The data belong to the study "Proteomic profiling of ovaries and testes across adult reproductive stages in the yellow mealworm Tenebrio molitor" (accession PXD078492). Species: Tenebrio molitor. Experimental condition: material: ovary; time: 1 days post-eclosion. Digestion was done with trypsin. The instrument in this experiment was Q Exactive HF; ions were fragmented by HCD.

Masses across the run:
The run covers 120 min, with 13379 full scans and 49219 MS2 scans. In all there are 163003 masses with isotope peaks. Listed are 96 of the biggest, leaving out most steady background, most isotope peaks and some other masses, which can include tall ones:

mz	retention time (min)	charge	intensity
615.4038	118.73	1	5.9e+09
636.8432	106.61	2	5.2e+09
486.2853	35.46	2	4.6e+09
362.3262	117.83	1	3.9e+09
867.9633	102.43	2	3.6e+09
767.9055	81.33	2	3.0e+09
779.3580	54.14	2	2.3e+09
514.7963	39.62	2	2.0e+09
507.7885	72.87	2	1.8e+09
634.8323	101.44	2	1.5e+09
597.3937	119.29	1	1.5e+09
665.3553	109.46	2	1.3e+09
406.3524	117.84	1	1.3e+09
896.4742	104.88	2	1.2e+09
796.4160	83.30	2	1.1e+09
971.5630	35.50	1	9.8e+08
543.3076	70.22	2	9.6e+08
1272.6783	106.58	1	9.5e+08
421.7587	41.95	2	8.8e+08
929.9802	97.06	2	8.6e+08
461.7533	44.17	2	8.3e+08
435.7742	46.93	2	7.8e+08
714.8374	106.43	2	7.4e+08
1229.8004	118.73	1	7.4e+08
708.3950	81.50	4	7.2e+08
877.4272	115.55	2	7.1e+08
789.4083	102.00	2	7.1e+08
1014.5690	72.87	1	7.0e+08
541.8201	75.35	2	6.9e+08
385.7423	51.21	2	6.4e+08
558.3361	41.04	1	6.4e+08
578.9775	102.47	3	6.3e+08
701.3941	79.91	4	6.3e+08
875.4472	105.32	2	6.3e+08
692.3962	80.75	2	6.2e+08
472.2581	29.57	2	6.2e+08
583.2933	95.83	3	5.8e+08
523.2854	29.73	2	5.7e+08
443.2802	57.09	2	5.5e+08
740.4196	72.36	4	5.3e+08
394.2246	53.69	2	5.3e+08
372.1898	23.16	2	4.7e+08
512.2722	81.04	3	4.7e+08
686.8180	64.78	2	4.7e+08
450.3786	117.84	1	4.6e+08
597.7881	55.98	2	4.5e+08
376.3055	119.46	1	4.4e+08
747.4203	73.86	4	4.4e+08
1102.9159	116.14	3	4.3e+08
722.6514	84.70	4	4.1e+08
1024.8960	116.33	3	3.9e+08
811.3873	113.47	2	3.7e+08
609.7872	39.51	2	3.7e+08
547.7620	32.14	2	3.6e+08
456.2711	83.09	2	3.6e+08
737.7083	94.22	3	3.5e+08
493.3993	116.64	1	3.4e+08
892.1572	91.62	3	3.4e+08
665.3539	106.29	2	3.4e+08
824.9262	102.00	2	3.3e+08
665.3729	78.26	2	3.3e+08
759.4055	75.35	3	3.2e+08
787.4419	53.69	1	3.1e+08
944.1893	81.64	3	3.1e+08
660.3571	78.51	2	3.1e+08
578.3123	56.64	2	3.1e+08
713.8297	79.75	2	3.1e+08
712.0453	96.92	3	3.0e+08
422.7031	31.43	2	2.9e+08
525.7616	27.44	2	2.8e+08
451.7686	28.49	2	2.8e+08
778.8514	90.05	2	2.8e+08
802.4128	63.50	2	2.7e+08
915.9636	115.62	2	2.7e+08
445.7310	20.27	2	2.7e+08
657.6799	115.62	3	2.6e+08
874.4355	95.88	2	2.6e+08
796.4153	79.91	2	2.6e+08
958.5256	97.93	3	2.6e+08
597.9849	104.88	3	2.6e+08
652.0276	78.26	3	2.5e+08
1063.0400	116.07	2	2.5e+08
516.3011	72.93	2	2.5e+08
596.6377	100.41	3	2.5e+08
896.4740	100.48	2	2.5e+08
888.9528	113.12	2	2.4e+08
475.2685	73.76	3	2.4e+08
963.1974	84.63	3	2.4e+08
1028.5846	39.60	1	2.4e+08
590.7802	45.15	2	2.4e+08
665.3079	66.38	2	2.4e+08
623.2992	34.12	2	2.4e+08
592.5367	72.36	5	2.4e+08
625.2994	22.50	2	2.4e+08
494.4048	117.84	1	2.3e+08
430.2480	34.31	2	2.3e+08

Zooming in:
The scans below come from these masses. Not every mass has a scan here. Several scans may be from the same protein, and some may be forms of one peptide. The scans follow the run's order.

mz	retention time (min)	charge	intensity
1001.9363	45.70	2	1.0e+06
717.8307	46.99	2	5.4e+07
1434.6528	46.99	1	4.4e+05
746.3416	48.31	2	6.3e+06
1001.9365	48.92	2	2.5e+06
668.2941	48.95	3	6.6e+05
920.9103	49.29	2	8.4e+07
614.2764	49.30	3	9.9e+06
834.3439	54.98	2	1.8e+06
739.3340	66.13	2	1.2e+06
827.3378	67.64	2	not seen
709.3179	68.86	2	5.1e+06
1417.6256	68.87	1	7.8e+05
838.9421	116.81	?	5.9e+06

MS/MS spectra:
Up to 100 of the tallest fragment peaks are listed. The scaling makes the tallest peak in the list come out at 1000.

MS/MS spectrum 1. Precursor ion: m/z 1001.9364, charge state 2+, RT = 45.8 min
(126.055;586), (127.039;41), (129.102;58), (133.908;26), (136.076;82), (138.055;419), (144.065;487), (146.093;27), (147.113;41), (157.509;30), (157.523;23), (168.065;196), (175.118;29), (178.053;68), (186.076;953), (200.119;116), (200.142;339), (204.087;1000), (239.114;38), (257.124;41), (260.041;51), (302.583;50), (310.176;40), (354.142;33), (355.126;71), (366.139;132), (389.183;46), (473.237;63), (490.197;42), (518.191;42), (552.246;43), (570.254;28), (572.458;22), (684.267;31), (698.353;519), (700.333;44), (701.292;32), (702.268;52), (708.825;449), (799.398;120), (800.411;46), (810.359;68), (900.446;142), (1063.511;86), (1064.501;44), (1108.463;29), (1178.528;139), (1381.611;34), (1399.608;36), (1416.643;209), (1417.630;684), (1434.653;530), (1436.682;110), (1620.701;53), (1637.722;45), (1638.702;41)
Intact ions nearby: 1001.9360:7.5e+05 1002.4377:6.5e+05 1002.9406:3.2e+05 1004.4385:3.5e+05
ID: QQDYTTPQYYK + O-linked sugar of composition HexNAc2Hex1 (+568.212 Da) (site open) - very likely, 90%
Ion assignments: 147.113 -> y1 | 310.176 -> y2 | 473.237 -> y3 | 698.353 -> y5 | 799.398 -> y6 | 900.446 -> y7 | 1063.511 -> y8 | 1178.528 -> y9 | 257.124 -> b2 | 129.102 -> y1-H2O | 239.114 -> b2-H2O | 354.142 -> b3-H2O | 355.126 -> b3-NH3 | 518.191 -> b4-NH3 | 1108.463 -> b9-NH3 | 138.055 -> HexNAc fragment | 144.065 -> HexNAc fragment | 168.065 -> HexNAc-2H2O | 186.076 -> HexNAc-H2O | 204.087 -> HexNAc | 366.139 -> HexHexNAc | 1434.653 -> Y0 | 1637.722 -> Y1 | 389.183 -> int(PQY) | 552.246 -> int(PQYY) | 136.076 -> Imm-Y

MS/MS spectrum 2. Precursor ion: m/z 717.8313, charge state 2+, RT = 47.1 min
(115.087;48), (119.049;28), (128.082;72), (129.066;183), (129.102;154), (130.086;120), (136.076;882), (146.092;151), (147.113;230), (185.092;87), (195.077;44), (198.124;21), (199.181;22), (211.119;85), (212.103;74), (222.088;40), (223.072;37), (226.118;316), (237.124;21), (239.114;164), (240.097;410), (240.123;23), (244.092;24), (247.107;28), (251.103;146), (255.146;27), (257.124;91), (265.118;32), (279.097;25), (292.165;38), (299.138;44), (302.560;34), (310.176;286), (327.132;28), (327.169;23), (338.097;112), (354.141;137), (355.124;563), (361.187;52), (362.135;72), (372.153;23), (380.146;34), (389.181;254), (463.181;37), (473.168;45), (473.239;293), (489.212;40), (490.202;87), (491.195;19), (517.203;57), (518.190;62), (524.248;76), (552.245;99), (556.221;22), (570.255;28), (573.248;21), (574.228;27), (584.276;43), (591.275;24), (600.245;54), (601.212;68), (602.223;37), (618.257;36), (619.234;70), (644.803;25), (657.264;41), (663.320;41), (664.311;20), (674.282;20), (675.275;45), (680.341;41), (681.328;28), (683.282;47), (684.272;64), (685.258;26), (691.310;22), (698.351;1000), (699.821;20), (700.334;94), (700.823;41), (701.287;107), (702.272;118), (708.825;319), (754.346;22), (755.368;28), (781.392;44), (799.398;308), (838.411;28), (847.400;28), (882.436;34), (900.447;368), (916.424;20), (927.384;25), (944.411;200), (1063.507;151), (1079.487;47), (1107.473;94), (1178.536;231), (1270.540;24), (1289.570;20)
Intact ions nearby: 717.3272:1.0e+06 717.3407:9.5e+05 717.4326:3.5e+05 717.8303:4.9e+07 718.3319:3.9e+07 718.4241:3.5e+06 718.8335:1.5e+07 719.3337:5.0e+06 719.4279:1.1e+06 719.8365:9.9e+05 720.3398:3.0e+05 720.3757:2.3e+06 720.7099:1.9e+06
ID: QQDYTTPQYYK - near certain, 99%
Ion assignments: 147.113 -> y1 | 310.176 -> y2 | 473.239 -> y3 | 698.351 -> y5 | 799.398 -> y6 | 900.447 -> y7 | 1063.507 -> y8 | 1178.536 -> y9 | 257.124 -> b2 | 372.153 -> b3 | 129.102 -> y1-H2O | 130.086 -> y1-NH3 | 292.165 -> y2-H2O | 584.276 -> y4-NH3 | 681.328 -> y5-NH3 | 781.392 -> y6-H2O | 882.436 -> y7-H2O | 1289.570 -> y10-NH3 | 239.114 -> b2-H2O | 240.097 -> b2-NH3 | 354.141 -> b3-H2O | 355.124 -> b3-NH3 | 517.203 -> b4-H2O | 518.190 -> b4-NH3 | 618.257 -> b5-H2O | 619.234 -> b5-NH3 | 944.411 -> b8-H2O | 1107.473 -> b9-H2O | 1270.540 -> b10-H2O | 708.825 -> p-H2O++ | 198.124 -> int(PQ-CO) | 226.118 -> int(PQ) | 237.124 -> int(YT-CO) | 244.092 -> int(QD) | 247.107 -> int(YT-H2O) | 251.103 -> int(DY-CO) | 265.118 -> int(YT) | 279.097 -> int(DY) | 299.138 -> int(YY-CO) | 327.132 -> int(YY) | 362.135 -> int(DYT-H2O) | 380.146 -> int(DYT) | 389.181 -> int(PQY) | 552.245 -> int(PQYY) | 136.076 -> Imm-Y

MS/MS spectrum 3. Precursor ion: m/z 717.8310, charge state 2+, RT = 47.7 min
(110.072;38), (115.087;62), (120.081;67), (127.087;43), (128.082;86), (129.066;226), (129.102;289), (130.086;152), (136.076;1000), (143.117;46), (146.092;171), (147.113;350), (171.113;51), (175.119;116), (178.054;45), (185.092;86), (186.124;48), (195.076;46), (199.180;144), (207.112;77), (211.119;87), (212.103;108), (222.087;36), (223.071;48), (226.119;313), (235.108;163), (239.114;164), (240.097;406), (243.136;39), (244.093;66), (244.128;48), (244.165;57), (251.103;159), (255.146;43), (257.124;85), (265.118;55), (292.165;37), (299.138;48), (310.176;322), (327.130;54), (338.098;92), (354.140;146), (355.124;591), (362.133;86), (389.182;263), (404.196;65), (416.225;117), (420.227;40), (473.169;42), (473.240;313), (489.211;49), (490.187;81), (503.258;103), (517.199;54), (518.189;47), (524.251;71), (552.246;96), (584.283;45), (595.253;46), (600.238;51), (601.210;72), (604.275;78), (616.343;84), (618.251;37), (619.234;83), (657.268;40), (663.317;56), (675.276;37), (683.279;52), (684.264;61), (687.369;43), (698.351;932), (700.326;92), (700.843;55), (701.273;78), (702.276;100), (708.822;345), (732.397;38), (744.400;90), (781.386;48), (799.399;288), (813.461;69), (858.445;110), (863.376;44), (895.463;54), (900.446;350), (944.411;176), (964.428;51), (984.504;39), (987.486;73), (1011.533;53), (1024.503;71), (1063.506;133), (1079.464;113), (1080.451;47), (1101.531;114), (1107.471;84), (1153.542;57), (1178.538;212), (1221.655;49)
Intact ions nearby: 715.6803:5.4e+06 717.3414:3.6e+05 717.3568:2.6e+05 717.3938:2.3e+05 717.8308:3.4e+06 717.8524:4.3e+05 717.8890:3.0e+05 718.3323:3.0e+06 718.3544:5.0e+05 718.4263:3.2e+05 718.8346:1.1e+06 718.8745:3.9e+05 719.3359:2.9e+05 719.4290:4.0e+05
Same precursor as scan 2. The peaks in common include scan 2's y1, y2, y3, y5, y6, y7, y8 and y9.
ID: QQDYTTPQYYK - near certain, 99%
Ion assignments: 147.113 -> y1 | 310.176 -> y2 | 473.240 -> y3 | 698.351 -> y5 | 799.399 -> y6 | 900.446 -> y7 | 1063.506 -> y8 | 1178.538 -> y9 | 257.124 -> b2 | 129.102 -> y1-H2O | 130.086 -> y1-NH3 | 292.165 -> y2-H2O | 781.386 -> y6-H2O | 239.114 -> b2-H2O | 240.097 -> b2-NH3 | 354.140 -> b3-H2O | 355.124 -> b3-NH3 | 517.199 -> b4-H2O | 518.189 -> b4-NH3 | 618.251 -> b5-H2O | 619.234 -> b5-NH3 | 944.411 -> b8-H2O | 1107.471 -> b9-H2O | 708.822 -> p-H2O++ | 226.119 -> int(PQ) | 244.093 -> int(QD) | 265.118 -> int(YT) | 389.182 -> int(PQY) | 552.246 -> int(PQYY) | 136.076 -> Imm-Y

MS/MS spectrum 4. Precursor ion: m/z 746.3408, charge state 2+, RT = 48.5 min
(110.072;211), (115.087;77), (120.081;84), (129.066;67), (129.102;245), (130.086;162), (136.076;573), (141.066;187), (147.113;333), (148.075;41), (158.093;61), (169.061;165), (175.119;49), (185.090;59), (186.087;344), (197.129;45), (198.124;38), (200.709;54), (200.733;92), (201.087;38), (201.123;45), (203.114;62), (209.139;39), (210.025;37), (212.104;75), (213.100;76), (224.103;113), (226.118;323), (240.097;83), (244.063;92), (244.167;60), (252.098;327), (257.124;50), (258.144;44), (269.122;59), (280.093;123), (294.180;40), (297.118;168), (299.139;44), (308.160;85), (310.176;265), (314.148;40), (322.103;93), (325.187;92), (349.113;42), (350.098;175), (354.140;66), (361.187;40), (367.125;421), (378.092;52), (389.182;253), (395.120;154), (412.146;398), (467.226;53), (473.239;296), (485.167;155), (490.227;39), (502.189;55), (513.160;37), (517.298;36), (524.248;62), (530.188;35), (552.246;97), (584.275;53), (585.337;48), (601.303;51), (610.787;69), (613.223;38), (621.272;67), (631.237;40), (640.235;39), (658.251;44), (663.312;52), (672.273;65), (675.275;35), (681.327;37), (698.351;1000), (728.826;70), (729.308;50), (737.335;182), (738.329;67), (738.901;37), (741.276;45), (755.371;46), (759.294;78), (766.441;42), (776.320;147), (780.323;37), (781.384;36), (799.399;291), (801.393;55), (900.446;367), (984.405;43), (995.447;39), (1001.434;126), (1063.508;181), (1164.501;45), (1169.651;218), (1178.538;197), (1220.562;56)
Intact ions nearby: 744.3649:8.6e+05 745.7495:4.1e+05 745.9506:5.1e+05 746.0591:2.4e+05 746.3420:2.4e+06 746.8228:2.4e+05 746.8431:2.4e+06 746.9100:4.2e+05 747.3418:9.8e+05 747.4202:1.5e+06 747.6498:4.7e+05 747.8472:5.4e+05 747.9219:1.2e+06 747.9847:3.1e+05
Compared with scan 2, the neutral mass is about 57.02 Da heavier. The peaks in common include scan 2's y1, y2, y3, y5, y6, y7, y8 and y9. Moved by the same mass: that scan's b2 to 314.148.
ID: [+57.0215]-QQDYTTPQYYK - very likely, 85%
Ion assignments: 147.113 -> y1 | 310.176 -> y2 | 473.239 -> y3 | 601.303 -> y4 | 698.351 -> y5 | 799.399 -> y6 | 900.446 -> y7 | 1063.508 -> y8 | 1178.538 -> y9 | 186.087 -> b1 | 314.148 -> b2 | 129.102 -> y1-H2O | 130.086 -> y1-NH3 | 584.275 -> y4-NH3 | 681.327 -> y5-NH3 | 781.384 -> y6-H2O | 297.118 -> b2-NH3 | 412.146 -> b3-NH3 | 675.275 -> b5-H2O | 776.320 -> b6-H2O | 1001.434 -> b8-H2O | 1164.501 -> b9-H2O | 158.093 -> a1 | 737.335 -> p-H2O++ | 198.124 -> int(PQ-CO) | 226.118 -> int(PQ) | 389.182 -> int(PQY) | 490.227 -> int(TPQY) | 552.246 -> int(PQYY) | 136.076 -> Imm-Y

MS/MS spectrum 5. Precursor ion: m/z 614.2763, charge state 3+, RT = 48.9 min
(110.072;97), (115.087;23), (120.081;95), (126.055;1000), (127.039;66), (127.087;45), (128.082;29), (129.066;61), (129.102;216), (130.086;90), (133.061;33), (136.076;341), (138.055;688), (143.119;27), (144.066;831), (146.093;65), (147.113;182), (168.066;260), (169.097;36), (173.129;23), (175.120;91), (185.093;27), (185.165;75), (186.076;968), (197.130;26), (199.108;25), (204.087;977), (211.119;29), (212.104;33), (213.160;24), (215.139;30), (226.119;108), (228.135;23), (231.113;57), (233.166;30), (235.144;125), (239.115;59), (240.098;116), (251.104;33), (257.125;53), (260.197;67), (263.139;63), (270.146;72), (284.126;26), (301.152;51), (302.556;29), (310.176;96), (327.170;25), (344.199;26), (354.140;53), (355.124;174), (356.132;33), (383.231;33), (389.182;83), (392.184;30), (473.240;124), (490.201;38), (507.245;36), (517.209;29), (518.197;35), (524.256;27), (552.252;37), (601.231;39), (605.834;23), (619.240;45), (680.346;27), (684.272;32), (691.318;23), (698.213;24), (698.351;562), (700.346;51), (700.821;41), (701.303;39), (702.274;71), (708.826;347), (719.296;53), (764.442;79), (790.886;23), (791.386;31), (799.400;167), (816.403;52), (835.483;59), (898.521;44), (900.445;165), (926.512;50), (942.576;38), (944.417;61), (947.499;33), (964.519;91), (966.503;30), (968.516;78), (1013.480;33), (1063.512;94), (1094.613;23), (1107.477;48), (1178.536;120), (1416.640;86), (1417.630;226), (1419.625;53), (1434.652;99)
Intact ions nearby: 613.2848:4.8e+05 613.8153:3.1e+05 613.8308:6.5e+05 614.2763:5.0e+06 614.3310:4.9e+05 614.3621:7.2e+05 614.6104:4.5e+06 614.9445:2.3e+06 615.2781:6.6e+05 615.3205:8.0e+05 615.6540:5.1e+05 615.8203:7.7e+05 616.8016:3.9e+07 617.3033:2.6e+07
ID: QQDYTTPQYYK plus O-linked sugar of composition HexNAc2 (+406.159 Da), site not determined - very likely, 90%
Ion assignments: 147.113 -> y1 | 310.176 -> y2 | 473.240 -> y3 | 301.152 -> y4++ | 698.351 -> y5 | 799.400 -> y6 | 900.445 -> y7 | 1063.512 -> y8 | 1178.536 -> y9 | 257.125 -> b2 | 129.102 -> y1-H2O | 130.086 -> y1-NH3 | 239.115 -> b2-H2O | 240.098 -> b2-NH3 | 354.140 -> b3-H2O | 355.124 -> b3-NH3 | 517.209 -> b4-H2O | 619.240 -> b5-NH3 | 719.296 -> b6-H2O | 944.417 -> b8-H2O | 1107.477 -> b9-H2O | 138.055 -> HexNAc fragment | 144.066 -> HexNAc fragment | 168.066 -> HexNAc-2H2O | 186.076 -> HexNAc-H2O | 204.087 -> HexNAc | 1434.652 -> Y0 | 199.108 -> int(TP) | 226.119 -> int(PQ) | 389.182 -> int(PQY) | 136.076 -> Imm-Y

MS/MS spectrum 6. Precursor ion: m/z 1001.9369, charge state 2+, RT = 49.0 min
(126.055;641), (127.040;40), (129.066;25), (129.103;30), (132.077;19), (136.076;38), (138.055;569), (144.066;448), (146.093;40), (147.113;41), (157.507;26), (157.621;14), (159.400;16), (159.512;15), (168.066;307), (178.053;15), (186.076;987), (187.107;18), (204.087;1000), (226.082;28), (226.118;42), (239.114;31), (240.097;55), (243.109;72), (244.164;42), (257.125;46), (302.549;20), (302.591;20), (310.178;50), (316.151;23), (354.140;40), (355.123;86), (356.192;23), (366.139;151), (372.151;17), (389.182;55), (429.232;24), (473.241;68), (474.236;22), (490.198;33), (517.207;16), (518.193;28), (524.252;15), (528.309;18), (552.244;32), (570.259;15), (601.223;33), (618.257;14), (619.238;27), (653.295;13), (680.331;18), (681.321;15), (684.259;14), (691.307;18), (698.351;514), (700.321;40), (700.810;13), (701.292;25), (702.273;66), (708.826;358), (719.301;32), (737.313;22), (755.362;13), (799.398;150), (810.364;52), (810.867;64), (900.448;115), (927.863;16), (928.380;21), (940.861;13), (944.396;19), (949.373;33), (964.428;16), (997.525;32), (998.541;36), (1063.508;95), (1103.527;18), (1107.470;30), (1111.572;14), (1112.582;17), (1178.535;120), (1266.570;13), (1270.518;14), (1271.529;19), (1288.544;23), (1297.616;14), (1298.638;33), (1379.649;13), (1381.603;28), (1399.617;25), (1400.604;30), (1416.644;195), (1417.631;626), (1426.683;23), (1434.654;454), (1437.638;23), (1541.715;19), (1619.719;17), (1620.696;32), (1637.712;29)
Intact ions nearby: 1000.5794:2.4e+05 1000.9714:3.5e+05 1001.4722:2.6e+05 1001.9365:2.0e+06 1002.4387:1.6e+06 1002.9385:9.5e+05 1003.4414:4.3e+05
ID: QQDYTTPQYYK + O-linked sugar of composition HexNAc2Hex1 (+568.212 Da) (site open) - very likely, 90%
Ion assignments: 147.113 -> y1 | 310.178 -> y2 | 473.241 -> y3 | 698.351 -> y5 | 799.398 -> y6 | 900.448 -> y7 | 1063.508 -> y8 | 1178.535 -> y9 | 257.125 -> b2 | 372.151 -> b3 | 737.313 -> b6 | 1288.544 -> b10 | 129.103 -> y1-H2O | 681.321 -> y5-NH3 | 239.114 -> b2-H2O | 240.097 -> b2-NH3 | 354.140 -> b3-H2O | 355.123 -> b3-NH3 | 517.207 -> b4-H2O | 518.193 -> b4-NH3 | 618.257 -> b5-H2O | 619.238 -> b5-NH3 | 719.301 -> b6-H2O | 1107.470 -> b9-H2O | 1271.529 -> b10-NH3 | 138.055 -> HexNAc fragment | 144.066 -> HexNAc fragment | 168.066 -> HexNAc-2H2O | 186.076 -> HexNAc-H2O | 204.087 -> HexNAc | 366.139 -> HexHexNAc | 1434.654 -> Y0 | 226.118 -> int(PQ) | 389.182 -> int(PQY) | 552.244 -> int(PQYY) | 136.076 -> Imm-Y

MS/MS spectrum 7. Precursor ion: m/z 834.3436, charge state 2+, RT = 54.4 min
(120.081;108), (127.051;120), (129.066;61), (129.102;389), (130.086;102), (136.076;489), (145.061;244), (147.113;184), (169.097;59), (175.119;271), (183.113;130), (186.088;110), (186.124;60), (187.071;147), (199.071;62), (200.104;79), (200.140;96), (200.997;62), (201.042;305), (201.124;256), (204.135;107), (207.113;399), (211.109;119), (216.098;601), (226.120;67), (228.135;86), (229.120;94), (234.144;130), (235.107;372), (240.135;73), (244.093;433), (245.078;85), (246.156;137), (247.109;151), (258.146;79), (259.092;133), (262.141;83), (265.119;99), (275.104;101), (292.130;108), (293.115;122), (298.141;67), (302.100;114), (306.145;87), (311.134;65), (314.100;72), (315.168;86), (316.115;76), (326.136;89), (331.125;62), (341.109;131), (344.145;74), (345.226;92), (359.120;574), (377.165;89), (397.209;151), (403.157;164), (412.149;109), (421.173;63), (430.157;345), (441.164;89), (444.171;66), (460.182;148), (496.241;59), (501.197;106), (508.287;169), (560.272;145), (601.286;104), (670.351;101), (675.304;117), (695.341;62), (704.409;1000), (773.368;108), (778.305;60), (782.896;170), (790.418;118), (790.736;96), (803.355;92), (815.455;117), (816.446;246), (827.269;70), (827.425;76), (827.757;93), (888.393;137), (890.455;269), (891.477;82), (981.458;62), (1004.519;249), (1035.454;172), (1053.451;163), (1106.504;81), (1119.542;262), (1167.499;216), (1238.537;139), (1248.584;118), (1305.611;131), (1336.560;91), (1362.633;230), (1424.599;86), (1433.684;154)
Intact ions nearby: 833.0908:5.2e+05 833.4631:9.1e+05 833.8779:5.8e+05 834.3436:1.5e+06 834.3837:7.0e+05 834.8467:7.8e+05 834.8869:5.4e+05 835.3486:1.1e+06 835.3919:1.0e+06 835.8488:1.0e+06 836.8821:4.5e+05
ID: [+57.0215]-DADAANYSQDYYSK - toss-up, 40%; D[+57.0215]ADAANYSQDYYSK - long shot, 25%
The fragments leave the site open.
Ion assignments under the best match: 147.113 -> y1 | 234.144 -> y2 | 397.209 -> y3 | 560.272 -> y4 | 675.304 -> y5 | 803.355 -> y6 | 1053.451 -> y8 | 1167.499 -> y9 | 1238.537 -> y10 | 1424.599 -> y12 | 244.093 -> b2 | 359.120 -> b3 | 430.157 -> b4 | 501.197 -> b5 | 778.305 -> b7 | 129.102 -> y1-H2O | 130.086 -> y1-NH3 | 1035.454 -> y8-H2O | 341.109 -> b3-H2O | 412.149 -> b4-H2O | 145.061 -> a1 | 216.098 -> a2 | 331.125 -> a3 | 136.076 -> Imm-Y

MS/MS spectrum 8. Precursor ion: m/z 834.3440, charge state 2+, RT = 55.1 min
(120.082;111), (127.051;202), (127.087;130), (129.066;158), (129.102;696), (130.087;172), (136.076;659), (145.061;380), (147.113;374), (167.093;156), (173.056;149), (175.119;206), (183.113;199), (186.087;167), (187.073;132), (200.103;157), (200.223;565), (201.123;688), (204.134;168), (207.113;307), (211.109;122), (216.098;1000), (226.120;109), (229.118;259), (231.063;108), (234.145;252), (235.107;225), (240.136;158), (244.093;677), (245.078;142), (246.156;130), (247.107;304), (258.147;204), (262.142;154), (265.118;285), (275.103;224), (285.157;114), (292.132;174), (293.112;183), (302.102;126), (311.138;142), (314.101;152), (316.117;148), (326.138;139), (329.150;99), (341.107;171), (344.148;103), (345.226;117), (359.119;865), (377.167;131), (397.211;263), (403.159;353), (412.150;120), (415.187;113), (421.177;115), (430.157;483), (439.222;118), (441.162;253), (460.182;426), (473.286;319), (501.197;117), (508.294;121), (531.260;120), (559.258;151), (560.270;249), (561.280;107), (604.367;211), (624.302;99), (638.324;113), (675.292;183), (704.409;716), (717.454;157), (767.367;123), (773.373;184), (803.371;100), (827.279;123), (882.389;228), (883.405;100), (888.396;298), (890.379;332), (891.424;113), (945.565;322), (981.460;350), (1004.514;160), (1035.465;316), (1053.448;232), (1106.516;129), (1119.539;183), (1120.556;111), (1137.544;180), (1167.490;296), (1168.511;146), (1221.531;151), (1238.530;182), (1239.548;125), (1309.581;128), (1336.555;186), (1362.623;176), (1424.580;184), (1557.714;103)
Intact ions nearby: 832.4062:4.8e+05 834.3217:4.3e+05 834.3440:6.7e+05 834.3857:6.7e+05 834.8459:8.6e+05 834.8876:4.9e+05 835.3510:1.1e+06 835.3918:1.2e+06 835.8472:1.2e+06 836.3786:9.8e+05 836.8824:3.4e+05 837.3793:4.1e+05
ID: [+57.0215]-DADAANYSQDYYSK - likely, 80%; D[+57.0215]ADAANYSQDYYSK - long shot, 5%
The fragments leave the site open.
Ion assignments under the best match: 147.113 -> y1 | 234.145 -> y2 | 397.211 -> y3 | 560.270 -> y4 | 675.292 -> y5 | 803.371 -> y6 | 890.379 -> y7 | 1053.448 -> y8 | 1167.490 -> y9 | 1238.530 -> y10 | 1309.581 -> y11 | 1424.580 -> y12 | 173.056 -> b1 | 244.093 -> b2 | 359.119 -> b3 | 430.157 -> b4 | 501.197 -> b5 | 129.102 -> y1-H2O | 130.087 -> y1-NH3 | 341.107 -> b3-H2O | 412.150 -> b4-H2O | 145.061 -> a1 | 216.098 -> a2 | 136.076 -> Imm-Y

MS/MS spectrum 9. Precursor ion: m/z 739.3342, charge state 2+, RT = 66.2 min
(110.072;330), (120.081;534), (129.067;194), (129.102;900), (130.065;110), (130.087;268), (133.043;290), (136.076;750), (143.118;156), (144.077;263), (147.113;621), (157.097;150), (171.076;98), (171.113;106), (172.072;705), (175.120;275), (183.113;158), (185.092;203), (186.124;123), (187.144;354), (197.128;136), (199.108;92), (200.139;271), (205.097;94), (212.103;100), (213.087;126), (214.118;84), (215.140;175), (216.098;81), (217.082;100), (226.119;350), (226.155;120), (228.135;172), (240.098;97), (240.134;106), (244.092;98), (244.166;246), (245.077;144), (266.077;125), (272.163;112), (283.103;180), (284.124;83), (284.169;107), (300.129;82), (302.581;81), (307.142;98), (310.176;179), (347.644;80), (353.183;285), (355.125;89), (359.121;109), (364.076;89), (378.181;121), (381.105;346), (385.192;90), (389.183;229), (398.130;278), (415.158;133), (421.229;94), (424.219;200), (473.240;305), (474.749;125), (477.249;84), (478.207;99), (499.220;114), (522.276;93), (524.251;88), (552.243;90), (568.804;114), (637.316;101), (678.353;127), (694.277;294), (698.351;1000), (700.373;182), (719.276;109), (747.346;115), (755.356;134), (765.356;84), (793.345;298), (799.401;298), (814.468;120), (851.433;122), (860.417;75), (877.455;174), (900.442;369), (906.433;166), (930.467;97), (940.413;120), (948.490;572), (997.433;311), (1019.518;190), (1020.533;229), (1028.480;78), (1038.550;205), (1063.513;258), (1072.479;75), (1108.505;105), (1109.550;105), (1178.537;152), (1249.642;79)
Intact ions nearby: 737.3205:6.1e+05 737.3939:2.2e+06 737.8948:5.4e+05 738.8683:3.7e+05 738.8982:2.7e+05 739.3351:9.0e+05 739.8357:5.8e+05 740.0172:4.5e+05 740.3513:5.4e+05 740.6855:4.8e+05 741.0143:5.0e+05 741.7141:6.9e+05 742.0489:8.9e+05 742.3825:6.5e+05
Relative to scan 4, this peptide measures about 14.01 Da lighter. Shared peaks include that scan's y1, y2, y3, y5, y6, y7, y8 and y9. Moved by the same mass: scan 4's b1 to 172.072, b2 to 300.129.
ID: [+43.0058]-QQDYTTPQYYK - very likely, 90%
Ion assignments: 147.113 -> y1 | 310.176 -> y2 | 473.240 -> y3 | 698.351 -> y5 | 799.401 -> y6 | 900.442 -> y7 | 1063.513 -> y8 | 1178.537 -> y9 | 172.072 -> b1 | 300.129 -> b2 | 415.158 -> b3 | 129.102 -> y1-H2O | 130.087 -> y1-NH3 | 283.103 -> b2-NH3 | 398.130 -> b3-NH3 | 144.077 -> a1 | 389.183 -> int(PQY) | 552.243 -> int(PQYY) | 136.076 -> Imm-Y

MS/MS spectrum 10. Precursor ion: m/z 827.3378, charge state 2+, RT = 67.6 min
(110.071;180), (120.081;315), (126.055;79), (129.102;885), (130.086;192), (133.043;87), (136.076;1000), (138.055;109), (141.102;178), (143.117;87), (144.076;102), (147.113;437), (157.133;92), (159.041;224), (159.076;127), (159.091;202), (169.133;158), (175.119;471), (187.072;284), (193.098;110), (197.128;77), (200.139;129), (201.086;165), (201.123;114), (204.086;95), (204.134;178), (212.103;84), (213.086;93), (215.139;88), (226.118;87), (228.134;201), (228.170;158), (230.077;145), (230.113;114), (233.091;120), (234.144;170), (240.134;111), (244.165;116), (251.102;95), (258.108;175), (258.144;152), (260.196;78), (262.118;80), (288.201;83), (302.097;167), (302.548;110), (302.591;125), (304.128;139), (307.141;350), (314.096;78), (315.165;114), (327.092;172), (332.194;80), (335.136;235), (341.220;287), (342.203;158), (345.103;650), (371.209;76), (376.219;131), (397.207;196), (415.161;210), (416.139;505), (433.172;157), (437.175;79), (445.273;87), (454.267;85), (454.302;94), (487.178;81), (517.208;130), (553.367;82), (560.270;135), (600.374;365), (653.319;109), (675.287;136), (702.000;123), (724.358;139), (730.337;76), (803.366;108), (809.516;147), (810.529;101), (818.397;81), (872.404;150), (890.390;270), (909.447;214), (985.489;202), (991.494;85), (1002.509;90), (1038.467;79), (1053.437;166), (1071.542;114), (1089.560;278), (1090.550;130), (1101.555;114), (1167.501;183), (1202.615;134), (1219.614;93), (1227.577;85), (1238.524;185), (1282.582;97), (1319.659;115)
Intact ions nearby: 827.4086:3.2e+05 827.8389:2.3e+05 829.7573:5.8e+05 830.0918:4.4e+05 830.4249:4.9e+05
ID: [+43.0058]-DADAANYSQDYYSK - very likely, 90%
Ion assignments: 147.113 -> y1 | 234.144 -> y2 | 397.207 -> y3 | 560.270 -> y4 | 675.287 -> y5 | 803.366 -> y6 | 890.390 -> y7 | 1053.437 -> y8 | 1167.501 -> y9 | 1238.524 -> y10 | 159.041 -> b1 | 230.077 -> b2 | 345.103 -> b3 | 416.139 -> b4 | 487.178 -> b5 | 129.102 -> y1-H2O | 130.086 -> y1-NH3 | 327.092 -> b3-H2O | 258.108 -> int(ADA) | 136.076 -> Imm-Y

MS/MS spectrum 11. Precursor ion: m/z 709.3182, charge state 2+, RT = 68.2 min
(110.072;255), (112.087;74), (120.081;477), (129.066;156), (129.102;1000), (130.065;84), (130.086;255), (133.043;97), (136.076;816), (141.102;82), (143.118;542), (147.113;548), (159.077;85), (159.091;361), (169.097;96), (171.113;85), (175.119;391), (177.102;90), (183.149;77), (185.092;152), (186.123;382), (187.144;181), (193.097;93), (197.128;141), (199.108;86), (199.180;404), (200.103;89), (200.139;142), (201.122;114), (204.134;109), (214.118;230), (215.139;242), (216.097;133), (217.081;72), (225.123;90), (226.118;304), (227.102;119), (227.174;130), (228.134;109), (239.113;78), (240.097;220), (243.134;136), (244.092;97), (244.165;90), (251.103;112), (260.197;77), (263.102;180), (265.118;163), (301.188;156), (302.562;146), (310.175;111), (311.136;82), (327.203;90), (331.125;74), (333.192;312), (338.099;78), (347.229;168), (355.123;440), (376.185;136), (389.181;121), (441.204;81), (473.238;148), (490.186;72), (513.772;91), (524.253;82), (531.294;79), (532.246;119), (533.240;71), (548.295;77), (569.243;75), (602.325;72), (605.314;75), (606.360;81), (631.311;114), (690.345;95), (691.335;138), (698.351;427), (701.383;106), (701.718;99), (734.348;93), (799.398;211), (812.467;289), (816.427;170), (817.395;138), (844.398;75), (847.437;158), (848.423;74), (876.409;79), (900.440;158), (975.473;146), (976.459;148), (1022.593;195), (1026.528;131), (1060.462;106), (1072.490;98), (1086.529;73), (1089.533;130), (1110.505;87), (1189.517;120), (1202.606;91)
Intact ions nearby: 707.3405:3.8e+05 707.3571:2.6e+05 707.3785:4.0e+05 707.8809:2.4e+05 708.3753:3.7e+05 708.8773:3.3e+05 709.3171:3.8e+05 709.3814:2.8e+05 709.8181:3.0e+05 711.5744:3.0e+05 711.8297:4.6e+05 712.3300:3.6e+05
Relative to scan 3, the neutral mass is about 17.03 Da lighter. The peaks in common include that scan's y1, y2, y3, y5, y6 and y7. Moved by the same mass: scan 3's b2 to 240.097.
ID: [-17.0265]-QQDYTTPQYYK - near certain, 99%
Ion assignments: 147.113 -> y1 | 310.175 -> y2 | 473.238 -> y3 | 698.351 -> y5 | 799.398 -> y6 | 900.440 -> y7 | 240.097 -> b2 | 355.123 -> b3 | 129.102 -> y1-H2O | 130.086 -> y1-NH3 | 338.099 -> b3-NH3 | 389.181 -> int(PQY) | 136.076 -> Imm-Y

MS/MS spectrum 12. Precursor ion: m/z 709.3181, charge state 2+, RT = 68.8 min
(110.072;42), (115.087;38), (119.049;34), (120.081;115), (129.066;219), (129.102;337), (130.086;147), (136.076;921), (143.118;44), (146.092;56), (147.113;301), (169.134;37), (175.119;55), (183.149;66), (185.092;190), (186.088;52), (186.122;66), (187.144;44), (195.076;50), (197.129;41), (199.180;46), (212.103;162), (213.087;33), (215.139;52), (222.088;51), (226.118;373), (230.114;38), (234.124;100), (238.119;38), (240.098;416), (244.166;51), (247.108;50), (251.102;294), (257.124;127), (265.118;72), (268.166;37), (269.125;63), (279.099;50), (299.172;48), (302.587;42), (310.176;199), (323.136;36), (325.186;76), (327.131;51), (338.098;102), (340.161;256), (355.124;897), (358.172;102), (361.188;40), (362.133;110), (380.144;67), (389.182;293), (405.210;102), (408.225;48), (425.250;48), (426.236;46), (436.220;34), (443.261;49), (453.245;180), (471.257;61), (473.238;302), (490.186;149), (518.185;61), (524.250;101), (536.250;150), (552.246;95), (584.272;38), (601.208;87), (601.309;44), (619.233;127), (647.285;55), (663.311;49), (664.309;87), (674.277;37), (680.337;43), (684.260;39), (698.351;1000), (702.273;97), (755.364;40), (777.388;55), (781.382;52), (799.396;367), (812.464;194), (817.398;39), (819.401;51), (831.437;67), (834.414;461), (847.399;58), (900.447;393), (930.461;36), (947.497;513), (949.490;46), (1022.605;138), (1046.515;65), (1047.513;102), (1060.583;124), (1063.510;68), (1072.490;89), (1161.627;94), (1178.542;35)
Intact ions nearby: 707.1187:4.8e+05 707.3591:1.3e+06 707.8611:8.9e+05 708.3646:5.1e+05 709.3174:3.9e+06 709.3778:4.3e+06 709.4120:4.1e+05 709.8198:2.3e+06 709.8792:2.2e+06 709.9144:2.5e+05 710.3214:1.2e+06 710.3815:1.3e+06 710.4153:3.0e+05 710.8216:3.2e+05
The same precursor as scan 11. The peaks in common include scan 11's b2, b3, y1, y2, y3, y5, y6 and y7.
ID: [-17.0265]-QQDYTTPQYYK - near certain, 99%
Ion assignments: 147.113 -> y1 | 310.176 -> y2 | 473.238 -> y3 | 698.351 -> y5 | 799.396 -> y6 | 900.447 -> y7 | 1063.510 -> y8 | 1178.542 -> y9 | 240.098 -> b2 | 355.124 -> b3 | 518.185 -> b4 | 619.233 -> b5 | 129.102 -> y1-H2O | 130.086 -> y1-NH3 | 584.272 -> y4-NH3 | 781.382 -> y6-H2O | 222.088 -> b2-H2O | 338.098 -> b3-NH3 | 702.273 -> b6-H2O | 212.103 -> a2 | 327.131 -> a3 | 226.118 -> int(PQ) | 247.108 -> int(YT-H2O) | 251.102 -> int(DY-CO) | 265.118 -> int(YT) | 279.099 -> int(DY) | 362.133 -> int(DYT-H2O) | 380.144 -> int(DYT) | 389.182 -> int(PQY) | 552.246 -> int(PQYY) | 136.076 -> Imm-Y
Looks chimeric with: AGQTIIGLQMGSNK, 2+, precursor 709.38. Ions: 129.066 -> b2 | 257.124 -> b3 | 358.172 -> b4 | 405.210 -> y4 | 471.257 -> b5 | 536.250 -> y5 | 664.309 -> y6 | 777.388 -> y7 | 834.414 -> y8 | 947.497 -> y9 | 1060.583 -> y10 | 1161.627 -> y11

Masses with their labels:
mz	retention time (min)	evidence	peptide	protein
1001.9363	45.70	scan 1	QQDYTTPQYYK with O-linked sugar of composition HexNAc2Hex1 (+568.212 Da); the site is not settled	Uncharacterized protein (A0A8J6H608)
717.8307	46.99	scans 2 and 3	QQDYTTPQYYK	Uncharacterized protein (A0A8J6H608)
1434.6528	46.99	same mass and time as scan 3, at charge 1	QQDYTTPQYYK	Uncharacterized protein (A0A8J6H608)
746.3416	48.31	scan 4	[+57.0215]-QQDYTTPQYYK	Uncharacterized protein (A0A8J6H608)
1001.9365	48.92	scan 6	QQDYTTPQYYK, carrying O-linked sugar of composition HexNAc2Hex1 (+568.212 Da) at an undetermined site	Uncharacterized protein (A0A8J6H608)
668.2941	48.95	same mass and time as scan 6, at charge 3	QQDYTTPQYYK with O-linked sugar of composition HexNAc2Hex1 (+568.212 Da) (unlocalised)	Uncharacterized protein (A0A8J6H608)
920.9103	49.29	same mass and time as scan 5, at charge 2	QQDYTTPQYYK with O-linked sugar of composition HexNAc2 (+406.159 Da); the site is not settled	Uncharacterized protein (A0A8J6H608)
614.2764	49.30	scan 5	QQDYTTPQYYK with O-linked sugar of composition HexNAc2 (+406.159 Da); the site is not settled	Uncharacterized protein (A0A8J6H608)
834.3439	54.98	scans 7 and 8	[+57.0215]-DADAANYSQDYYSK (site uncertain)	Uncharacterized protein (A0A8J6H608)
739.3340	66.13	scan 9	[+43.0058]-QQDYTTPQYYK	Uncharacterized protein (A0A8J6H608)
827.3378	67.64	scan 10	[+43.0058]-DADAANYSQDYYSK	Uncharacterized protein (A0A8J6H608)
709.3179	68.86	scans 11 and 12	[-17.0265]-QQDYTTPQYYK	Uncharacterized protein (A0A8J6H608)
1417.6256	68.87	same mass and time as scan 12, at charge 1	[-17.0265]-QQDYTTPQYYK	Uncharacterized protein (A0A8J6H608)
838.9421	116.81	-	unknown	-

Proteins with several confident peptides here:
- Scans 1, 2, 3, 4, 5, 6, 8, 9, 10, 11 and 12: 2 peptides of Uncharacterized protein (GEV33_014427, A0A8J6H608). These scans cover residues 686-699 and 712-722 of its 915 residues. Scan 7 may belong here too.